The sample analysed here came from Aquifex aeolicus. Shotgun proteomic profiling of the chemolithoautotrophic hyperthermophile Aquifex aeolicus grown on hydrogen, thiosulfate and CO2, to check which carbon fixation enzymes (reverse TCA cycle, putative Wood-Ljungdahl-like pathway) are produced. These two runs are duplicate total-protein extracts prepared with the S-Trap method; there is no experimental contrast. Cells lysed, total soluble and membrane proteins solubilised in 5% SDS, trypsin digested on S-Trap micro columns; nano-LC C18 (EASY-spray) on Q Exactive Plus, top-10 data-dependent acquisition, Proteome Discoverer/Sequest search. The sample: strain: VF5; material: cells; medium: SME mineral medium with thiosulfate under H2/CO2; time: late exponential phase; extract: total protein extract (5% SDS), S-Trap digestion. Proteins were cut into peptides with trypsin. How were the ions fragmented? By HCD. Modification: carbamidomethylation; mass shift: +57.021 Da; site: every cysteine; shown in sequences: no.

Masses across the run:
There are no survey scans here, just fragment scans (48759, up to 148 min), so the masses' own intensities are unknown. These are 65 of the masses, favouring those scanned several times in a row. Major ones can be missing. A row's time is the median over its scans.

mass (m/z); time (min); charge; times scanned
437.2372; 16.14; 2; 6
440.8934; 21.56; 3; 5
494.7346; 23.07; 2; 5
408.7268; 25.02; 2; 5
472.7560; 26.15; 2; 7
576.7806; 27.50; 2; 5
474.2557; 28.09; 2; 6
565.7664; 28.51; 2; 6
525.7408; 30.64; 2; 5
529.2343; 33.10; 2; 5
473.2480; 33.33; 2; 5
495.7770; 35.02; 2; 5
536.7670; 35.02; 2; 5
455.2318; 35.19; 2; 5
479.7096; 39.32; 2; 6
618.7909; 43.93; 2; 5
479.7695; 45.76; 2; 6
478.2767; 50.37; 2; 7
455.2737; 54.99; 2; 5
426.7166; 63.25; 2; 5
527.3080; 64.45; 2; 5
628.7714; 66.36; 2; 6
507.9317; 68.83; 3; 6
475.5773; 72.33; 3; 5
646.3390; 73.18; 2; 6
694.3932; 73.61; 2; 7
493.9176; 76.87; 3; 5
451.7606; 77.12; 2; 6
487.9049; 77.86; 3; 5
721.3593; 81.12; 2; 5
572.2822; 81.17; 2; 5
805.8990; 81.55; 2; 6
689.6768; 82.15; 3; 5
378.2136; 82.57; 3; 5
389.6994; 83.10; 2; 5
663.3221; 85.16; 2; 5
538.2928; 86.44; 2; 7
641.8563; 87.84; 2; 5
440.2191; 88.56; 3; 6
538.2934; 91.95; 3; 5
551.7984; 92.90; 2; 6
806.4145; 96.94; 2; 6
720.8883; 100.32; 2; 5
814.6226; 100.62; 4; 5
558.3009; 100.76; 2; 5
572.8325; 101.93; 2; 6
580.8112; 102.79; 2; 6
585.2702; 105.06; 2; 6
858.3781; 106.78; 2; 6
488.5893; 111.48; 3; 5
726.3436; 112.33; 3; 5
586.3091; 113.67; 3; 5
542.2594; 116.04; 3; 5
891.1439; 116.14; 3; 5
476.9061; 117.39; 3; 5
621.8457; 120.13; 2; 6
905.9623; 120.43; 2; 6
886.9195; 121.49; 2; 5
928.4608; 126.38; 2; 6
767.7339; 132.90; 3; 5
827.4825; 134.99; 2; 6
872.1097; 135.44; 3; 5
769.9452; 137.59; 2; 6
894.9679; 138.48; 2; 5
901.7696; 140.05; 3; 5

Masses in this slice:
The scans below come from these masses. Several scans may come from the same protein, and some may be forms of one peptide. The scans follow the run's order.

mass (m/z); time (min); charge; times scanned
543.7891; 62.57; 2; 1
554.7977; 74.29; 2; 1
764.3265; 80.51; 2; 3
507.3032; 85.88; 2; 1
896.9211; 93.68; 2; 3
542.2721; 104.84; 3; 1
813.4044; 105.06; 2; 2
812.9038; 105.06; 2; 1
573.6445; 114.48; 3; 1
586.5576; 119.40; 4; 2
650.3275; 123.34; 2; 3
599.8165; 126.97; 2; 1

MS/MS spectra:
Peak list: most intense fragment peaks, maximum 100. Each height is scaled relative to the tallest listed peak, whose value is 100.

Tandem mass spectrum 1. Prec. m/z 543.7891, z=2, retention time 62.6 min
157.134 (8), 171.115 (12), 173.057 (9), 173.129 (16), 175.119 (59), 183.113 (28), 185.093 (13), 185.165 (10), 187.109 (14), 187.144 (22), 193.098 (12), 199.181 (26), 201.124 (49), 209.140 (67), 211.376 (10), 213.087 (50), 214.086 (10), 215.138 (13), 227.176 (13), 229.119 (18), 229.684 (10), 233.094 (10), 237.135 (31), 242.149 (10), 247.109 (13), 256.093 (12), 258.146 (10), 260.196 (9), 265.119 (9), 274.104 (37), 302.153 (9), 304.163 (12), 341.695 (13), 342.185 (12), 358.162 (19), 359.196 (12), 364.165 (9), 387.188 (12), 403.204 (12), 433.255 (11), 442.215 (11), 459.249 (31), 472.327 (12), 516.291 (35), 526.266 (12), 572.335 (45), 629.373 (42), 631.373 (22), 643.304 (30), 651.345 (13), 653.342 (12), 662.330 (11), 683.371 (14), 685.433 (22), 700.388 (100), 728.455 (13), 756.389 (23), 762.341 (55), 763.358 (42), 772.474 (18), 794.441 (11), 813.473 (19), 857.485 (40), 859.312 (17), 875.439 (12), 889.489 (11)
Top hit: GDTIQIFHR
Posterior probability: 0.99
Competing matches: none close
Source protein: Uncharacterized HTH-type transcriptional regulator aq_603 (aq_603, O66861)
Fragment ions: b2 173.057, y1 175.119, b3-H2O 256.093, b3 274.104, y5-NH3++ 342.185, a4 359.196, b4 387.188, y3-NH3 442.215, y3 459.249, y4 572.335, y5-NH3 683.371, y5 700.388, y6 813.473

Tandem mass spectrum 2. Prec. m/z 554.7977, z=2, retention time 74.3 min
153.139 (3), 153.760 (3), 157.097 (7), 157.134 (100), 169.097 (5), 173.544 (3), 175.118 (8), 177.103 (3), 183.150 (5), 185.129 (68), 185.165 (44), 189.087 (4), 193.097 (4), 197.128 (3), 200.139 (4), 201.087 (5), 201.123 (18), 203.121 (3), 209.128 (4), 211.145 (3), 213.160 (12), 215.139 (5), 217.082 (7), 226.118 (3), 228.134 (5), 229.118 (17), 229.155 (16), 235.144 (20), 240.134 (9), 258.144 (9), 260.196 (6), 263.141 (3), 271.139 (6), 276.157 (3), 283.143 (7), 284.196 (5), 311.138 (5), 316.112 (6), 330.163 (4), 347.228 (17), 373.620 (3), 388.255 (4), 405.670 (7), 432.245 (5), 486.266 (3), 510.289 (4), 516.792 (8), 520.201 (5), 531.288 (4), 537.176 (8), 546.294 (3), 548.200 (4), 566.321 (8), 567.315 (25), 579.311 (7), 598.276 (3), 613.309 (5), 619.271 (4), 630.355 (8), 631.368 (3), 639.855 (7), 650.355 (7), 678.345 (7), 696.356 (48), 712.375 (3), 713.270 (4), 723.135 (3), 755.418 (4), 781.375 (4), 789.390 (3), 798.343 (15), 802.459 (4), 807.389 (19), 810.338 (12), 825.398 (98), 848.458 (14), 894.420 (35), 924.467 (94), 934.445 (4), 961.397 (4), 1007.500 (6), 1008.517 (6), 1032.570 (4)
Top hit: ALVEEGYSLK
Posterior probability: 0.99
Competing matches: none close
Source protein: Uncharacterized HTH-type transcriptional regulator aq_603 (aq_603, O66861)
Fragment ions: a2 157.134, b2 185.129, int. LV-CO 185.165, int. SL 201.123, int. LV 213.160, int. VE 229.118, y2 260.196, b3 284.196, int. EEG 316.112, y3 347.228, y4 510.289, y5 567.315, y6-H2O 678.345, y6 696.356, y7-H2O 807.389, y7 825.398, y8 924.467

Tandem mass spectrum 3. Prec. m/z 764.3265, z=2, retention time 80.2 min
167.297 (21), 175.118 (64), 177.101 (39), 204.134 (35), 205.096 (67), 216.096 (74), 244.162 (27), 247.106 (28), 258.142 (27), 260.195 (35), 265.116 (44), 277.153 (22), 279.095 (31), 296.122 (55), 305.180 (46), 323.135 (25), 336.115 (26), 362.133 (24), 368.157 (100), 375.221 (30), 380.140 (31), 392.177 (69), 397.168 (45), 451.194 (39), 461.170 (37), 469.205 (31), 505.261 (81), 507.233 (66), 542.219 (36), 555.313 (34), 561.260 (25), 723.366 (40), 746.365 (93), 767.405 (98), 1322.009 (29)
Top hit: unassigned

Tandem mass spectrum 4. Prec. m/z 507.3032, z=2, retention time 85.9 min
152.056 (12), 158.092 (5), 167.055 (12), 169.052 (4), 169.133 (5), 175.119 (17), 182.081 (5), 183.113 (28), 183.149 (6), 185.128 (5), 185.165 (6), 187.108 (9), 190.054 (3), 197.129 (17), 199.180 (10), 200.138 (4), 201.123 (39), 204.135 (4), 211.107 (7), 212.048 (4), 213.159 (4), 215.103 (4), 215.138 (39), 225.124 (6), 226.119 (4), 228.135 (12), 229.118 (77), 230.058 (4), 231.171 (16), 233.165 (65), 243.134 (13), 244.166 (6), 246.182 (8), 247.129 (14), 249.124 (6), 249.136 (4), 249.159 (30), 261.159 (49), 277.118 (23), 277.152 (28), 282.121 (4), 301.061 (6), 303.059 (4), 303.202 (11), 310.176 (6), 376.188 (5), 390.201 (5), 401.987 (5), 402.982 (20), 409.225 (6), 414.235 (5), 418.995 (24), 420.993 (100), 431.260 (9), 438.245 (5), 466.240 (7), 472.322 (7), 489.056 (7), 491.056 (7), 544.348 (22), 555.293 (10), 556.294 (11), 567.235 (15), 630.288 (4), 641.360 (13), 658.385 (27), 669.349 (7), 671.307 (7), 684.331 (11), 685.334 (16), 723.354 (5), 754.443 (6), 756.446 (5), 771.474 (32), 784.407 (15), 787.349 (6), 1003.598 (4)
Top hit: ELLNLQGVK
Posterior probability: 0.99
Competing matches: none close
Source protein: Cation efflux system (CzcD-like) (czcD, O67168)
Fragment ions: a2 215.138, b2-H2O 225.124, b2 243.134, y2 246.182, y3 303.202, y4-NH3 414.235, y4 431.260, y5 544.348, y6-NH3 641.360, y6 658.385, y7-NH3 754.443, y7 771.474

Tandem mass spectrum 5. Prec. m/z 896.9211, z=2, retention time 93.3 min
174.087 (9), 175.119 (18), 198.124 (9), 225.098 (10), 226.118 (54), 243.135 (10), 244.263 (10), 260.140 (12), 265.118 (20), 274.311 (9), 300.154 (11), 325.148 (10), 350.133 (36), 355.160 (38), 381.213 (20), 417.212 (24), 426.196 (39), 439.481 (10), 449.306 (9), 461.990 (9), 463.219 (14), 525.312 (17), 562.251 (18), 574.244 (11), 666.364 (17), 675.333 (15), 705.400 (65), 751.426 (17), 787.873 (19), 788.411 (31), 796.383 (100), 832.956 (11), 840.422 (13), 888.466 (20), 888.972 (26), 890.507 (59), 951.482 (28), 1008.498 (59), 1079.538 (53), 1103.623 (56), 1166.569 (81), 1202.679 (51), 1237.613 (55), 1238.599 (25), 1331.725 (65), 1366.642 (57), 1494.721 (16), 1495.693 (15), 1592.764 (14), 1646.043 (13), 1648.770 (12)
Top hit: NSPQEASAGYLLEEER
Posterior probability: 0.99
Competing matches: none close
Source protein: Uncharacterized HTH-type transcriptional regulator aq_603 (aq_603, O66861)
Fragment ions: a2 174.087, y1 175.119, int. PQE 355.160, int. PQEA 426.196, y4 562.251, y5 675.333, y14-NH3++ 787.873, y6 788.411, y14++ 796.383, y7 951.482, y8 1008.498, y9 1079.538, y10 1166.569, y11 1237.613, y12 1366.642, y13 1494.721

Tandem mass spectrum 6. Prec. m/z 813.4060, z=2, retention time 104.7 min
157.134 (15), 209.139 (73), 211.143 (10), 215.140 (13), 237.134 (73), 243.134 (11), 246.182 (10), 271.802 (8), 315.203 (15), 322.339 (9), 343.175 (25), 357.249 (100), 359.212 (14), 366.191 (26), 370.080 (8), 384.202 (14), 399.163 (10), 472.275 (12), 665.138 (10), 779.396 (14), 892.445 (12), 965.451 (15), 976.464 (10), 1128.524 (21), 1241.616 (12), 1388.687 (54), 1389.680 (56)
Top hit: HVFIYGEGAEEFVK isolated at M+1
Posterior probability: 0.90
Competing matches: none close
Source protein: Uncharacterized protein aq_2005 (aq_2005, O67808)
Fragment ions: a2 209.139, b2 237.134, y2 246.182, b3-H2O 366.191, b3 384.202, y7 779.396, y9 965.451, y10 1128.524, y11 1241.616, y12 1388.687, y12 M+1 1389.680

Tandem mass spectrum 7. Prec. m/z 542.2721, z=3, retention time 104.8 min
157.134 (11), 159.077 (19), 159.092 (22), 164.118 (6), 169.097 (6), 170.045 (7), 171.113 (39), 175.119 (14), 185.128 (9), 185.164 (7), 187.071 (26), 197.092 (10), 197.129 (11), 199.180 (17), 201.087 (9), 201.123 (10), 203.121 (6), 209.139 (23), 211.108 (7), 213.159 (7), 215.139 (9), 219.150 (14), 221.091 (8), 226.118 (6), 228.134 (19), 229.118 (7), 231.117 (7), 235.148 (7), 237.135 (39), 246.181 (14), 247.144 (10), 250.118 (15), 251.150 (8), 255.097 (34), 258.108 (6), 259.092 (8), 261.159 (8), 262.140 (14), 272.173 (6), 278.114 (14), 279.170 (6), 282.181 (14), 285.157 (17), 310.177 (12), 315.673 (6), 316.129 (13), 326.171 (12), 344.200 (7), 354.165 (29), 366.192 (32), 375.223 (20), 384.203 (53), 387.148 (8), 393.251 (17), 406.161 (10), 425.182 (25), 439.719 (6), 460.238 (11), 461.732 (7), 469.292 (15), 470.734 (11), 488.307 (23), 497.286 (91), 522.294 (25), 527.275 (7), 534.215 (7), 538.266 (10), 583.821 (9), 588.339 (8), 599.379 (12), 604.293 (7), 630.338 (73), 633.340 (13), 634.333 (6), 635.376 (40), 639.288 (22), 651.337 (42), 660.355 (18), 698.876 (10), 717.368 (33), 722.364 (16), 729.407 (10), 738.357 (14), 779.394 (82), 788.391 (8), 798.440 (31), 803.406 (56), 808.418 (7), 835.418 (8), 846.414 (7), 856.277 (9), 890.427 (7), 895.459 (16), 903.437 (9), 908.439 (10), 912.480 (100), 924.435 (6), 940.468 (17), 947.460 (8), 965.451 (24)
Top hit: HVFIYGEGAEEFVK
Posterior probability: 0.99
Competing matches: none close
Source protein: Uncharacterized protein aq_2005 (aq_2005, O67808)
Fragment ions: y3++ 197.129, a2 209.139, b2 237.135, y2 246.181, int. EGA 258.108, y5++ 326.171, b3-H2O 366.192, b3 384.203, int. EGAE 387.148, y3 393.251, int. EEF 406.161, a4 469.292, b4 497.286, y4 522.294, y5 651.337, b5 660.355, b6 717.368, y6 722.364, y7 779.394, b7 846.414, y8-H2O 890.427, b8 903.437, y8 908.439, y9-H2O 947.460, y9 965.451

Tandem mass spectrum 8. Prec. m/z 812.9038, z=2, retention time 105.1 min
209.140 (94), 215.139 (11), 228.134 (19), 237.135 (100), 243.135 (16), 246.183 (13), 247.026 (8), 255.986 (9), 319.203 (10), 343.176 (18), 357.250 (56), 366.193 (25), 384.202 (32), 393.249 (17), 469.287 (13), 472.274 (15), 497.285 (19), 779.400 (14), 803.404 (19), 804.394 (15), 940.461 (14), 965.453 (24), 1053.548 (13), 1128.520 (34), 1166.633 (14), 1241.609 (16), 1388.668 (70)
The same neutral mass as scan 7, at another charge and at about the same time. The peaks in common include scan 7's b2, b3, b4, y2, y3, y7 and y9.
Top hit: HVFIYGEGAEEFVK
Posterior probability: 0.99
Competing matches: none close
Source protein: Uncharacterized protein aq_2005 (aq_2005, O67808)
Fragment ions: a2 209.140, b2 237.135, y2 246.183, b3-H2O 366.193, b3 384.202, y3 393.249, b4 497.285, y7 779.400, parent-NH3++ 804.394, y9 965.453, y10 1128.520, y11 1241.609, y12 1388.668

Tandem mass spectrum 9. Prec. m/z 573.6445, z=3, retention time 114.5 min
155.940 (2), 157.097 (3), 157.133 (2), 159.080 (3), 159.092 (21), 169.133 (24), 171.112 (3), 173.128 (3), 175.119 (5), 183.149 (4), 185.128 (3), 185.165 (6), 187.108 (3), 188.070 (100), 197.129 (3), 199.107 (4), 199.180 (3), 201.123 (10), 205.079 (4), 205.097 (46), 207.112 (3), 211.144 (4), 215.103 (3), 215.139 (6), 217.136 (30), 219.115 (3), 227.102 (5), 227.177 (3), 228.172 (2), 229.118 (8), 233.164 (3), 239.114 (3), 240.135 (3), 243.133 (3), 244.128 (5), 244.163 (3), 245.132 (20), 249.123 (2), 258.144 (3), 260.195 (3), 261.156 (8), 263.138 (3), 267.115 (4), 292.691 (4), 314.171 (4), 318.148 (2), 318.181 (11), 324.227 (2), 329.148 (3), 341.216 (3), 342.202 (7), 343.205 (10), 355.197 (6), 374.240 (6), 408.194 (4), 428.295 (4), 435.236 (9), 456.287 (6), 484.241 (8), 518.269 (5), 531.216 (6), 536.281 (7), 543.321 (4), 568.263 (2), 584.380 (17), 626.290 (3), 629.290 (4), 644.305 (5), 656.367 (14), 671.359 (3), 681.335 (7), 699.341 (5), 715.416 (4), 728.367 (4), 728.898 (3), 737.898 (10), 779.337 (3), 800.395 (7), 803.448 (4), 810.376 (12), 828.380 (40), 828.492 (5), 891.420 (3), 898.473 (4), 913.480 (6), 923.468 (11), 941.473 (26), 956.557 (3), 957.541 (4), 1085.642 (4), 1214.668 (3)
Top hit: no reliable match

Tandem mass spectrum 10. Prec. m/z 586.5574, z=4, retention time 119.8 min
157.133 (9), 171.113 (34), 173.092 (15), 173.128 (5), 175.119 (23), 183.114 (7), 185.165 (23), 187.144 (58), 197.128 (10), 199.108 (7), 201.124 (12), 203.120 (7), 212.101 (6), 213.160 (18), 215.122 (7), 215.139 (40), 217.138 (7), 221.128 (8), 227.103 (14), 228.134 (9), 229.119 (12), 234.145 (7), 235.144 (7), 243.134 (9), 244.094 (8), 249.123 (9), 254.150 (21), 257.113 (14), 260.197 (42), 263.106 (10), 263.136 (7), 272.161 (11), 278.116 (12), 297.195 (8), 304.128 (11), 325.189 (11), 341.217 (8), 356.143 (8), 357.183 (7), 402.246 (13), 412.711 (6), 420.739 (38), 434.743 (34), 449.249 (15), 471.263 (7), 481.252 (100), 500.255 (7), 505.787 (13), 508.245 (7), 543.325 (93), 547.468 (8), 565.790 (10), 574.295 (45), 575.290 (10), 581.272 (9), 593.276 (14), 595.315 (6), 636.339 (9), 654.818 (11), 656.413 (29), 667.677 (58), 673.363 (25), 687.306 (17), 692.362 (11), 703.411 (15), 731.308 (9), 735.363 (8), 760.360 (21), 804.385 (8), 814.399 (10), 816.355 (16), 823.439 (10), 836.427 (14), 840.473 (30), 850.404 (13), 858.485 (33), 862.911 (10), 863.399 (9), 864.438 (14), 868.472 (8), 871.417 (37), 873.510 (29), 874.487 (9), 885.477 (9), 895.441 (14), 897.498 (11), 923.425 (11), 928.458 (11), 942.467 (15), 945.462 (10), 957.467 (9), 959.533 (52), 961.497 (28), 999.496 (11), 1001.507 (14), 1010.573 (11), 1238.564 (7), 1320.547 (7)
Top hit: GLTAPEEHTHFLHGLLTNDIK
Posterior probability: 0.90
Competing matches: none close
Source protein: Uncharacterized protein aq_2005 (aq_2005, O67808)
Fragment ions: b2 171.113, b3-H2O 254.150, y2 260.197, b3 272.161, b4-H2O 325.189, y4-H2O 471.263, y9++ 505.787, y17+++ 667.677, y6 703.411, y14++ 823.439, y8 873.510, y9 1010.573

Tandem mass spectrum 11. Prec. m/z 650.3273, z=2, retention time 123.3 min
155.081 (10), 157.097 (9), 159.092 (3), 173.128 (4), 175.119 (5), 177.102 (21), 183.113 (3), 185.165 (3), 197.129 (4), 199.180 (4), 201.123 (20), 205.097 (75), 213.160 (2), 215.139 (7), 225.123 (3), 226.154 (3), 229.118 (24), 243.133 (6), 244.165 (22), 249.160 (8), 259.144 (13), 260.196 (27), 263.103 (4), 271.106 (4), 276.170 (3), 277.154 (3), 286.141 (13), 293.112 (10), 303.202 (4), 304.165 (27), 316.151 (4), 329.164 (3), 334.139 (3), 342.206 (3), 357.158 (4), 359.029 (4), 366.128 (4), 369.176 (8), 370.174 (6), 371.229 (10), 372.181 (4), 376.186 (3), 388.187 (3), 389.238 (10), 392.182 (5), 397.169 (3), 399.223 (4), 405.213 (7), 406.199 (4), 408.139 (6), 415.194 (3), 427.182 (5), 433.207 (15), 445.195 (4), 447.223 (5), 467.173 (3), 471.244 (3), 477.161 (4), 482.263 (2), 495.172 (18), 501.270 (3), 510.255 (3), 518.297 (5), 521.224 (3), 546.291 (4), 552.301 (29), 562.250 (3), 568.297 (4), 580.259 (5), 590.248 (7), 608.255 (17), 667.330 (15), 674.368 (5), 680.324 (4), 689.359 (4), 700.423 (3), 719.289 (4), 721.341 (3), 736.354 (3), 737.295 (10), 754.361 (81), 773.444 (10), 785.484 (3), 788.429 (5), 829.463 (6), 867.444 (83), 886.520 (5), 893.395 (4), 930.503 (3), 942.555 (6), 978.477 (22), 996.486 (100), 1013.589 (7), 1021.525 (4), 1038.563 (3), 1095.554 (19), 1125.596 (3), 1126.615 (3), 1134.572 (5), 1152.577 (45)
Top hit: FGVELSDYEIK
Posterior probability: 0.99
Competing matches: none close
Source protein: Uncharacterized protein aq_2005 (aq_2005, O67808)
Fragment ions: int. GV 157.097, int. LS-CO 173.128, a2 177.102, int. LS-H2O 183.113, int. LS 201.123, b2 205.097, int. EL-CO 215.139, int. EL-H2O 225.123, int. VE 229.118, int. EL 243.133, y2 260.196, a3 276.170, int. GVE 286.141, int. YE 293.112, b3 304.165, int. LSD 316.151, int. SDY 366.128, y3-H2O 371.229, int. YEI-H2O 388.187, y3 389.238, int. GVEL 399.223, a4 405.213, int. YEI 406.199, int. DYE 408.139, b4-H2O 415.194, b4 433.207, int. ELSD 445.195, int. SDYE 495.172, a5 518.297, int. DYEI 521.224, b5 546.291, y4 552.301, y5 667.330, y6-H2O 736.354, y6 754.361, y7 867.444, b8-H2O 893.395, y8-H2O 978.477, y8 996.486, y9 1095.554, y10-H2O 1134.572, y10 1152.577

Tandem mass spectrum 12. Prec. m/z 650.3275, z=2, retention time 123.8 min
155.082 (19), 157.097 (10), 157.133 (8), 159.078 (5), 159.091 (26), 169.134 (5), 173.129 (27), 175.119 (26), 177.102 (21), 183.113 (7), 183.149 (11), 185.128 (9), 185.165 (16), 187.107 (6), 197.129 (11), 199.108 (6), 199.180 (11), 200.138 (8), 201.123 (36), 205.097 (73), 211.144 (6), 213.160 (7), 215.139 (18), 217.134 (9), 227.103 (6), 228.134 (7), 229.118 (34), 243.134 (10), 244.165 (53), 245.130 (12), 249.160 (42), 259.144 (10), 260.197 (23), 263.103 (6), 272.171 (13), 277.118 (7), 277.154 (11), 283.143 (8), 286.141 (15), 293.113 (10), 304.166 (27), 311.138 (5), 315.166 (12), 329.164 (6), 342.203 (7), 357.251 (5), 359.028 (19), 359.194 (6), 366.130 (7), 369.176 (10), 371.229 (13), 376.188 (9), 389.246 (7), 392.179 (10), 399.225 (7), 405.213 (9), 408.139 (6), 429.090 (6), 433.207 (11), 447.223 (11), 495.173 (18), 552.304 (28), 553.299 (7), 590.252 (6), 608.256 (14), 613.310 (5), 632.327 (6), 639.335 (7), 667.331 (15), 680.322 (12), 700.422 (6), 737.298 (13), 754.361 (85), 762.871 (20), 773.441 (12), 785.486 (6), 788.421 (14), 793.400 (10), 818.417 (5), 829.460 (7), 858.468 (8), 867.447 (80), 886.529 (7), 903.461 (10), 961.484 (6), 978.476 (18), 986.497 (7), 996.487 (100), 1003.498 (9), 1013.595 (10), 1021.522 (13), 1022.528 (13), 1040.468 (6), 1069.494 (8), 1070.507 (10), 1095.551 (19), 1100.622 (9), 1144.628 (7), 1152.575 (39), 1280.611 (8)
Same precursor as scan 11 and at about the same time. Shared peaks include that scan's y2, y4, y5, y6, y7, y8, y9 and y10.
Top hit: FGVELSDYEIK
Posterior probability: 0.99
Competing matches: none close
Source protein: Uncharacterized protein aq_2005 (aq_2005, O67808)
Fragment ions: a2 177.102, b2 205.097, y2 260.197, int. GVE 286.141, b3 304.166, int. VEL 342.203, int. SDY 366.130, y3-H2O 371.229, int. GVEL 399.225, a4 405.213, int. DYE 408.139, b4 433.207, int. SDYE 495.173, y4 552.304, y5 667.331, y6 754.361, y7 867.447, y8-H2O 978.476, y8 996.487, b9 1040.468, y9 1095.551, y10 1152.575

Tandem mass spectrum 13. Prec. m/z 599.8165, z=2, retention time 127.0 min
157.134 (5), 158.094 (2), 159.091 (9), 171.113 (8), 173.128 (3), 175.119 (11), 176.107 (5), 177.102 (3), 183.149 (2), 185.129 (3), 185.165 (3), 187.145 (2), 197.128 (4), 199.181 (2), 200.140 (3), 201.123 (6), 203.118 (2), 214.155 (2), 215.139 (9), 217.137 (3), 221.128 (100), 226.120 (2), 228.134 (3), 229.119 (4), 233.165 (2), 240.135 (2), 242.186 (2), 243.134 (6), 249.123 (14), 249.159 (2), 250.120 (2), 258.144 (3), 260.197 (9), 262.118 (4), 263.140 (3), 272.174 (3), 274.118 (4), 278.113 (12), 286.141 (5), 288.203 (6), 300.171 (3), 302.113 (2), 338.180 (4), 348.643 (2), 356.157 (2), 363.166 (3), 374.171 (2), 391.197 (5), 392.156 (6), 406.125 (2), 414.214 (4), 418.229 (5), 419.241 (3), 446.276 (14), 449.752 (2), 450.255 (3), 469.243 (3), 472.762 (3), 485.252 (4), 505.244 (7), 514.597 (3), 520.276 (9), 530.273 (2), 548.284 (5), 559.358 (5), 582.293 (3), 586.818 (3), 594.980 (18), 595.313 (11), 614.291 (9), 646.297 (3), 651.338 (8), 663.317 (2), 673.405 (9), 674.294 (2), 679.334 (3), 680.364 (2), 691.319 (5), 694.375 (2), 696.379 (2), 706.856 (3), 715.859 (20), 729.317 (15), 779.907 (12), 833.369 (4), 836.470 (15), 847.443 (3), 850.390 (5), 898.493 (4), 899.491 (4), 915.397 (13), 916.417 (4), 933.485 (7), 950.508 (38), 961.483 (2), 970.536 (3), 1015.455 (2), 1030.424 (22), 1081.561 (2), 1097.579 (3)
Top hit: TFNYNLWLK
Posterior probability: 0.99
Competing matches: none close
Source protein: Uncharacterized protein aq_2005 (aq_2005, O67808)
Fragment ions: imm W 159.091, a2 221.128, y2-H2O 242.186, b2 249.123, y2 260.197, b3 363.166, int. YNL 391.197, int. NYN 392.156, int. NLW 414.214, y3 446.276, int. NYNL 505.244, y4 559.358, y5 673.405, y6 836.470, y7-NH3 933.485, y7 950.508, y8 1097.579

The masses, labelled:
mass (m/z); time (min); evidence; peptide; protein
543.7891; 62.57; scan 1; GDTIQIFHR; aq_603
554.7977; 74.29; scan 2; ALVEEGYSLK; aq_603
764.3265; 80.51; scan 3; not assigned; -
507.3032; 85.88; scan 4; ELLNLQGVK; czcD
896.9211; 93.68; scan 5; NSPQEASAGYLLEEER; aq_603
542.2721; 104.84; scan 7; HVFIYGEGAEEFVK; aq_2005
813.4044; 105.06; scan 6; HVFIYGEGAEEFVK isolated at M+1; aq_2005
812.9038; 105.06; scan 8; HVFIYGEGAEEFVK; aq_2005
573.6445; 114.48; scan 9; not assigned; -
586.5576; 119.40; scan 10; GLTAPEEHTHFLHGLLTNDIK; aq_2005
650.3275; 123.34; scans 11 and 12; FGVELSDYEIK; aq_2005
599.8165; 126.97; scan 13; TFNYNLWLK; aq_2005

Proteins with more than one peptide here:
- Scans 1, 2 and 5: 3 peptides of Uncharacterized HTH-type transcriptional regulator aq_603 (aq_603, O66861). These scans cover residues 10-19, 95-110 and 125-133 of its 272 residues.
- Scans 6, 7, 8, 10, 11, 12 and 13: 4 peptides of Uncharacterized protein aq_2005 (aq_2005, O67808). These scans cover residues 24-44, 50-58, 111-124 and 127-137 of its 149 residues.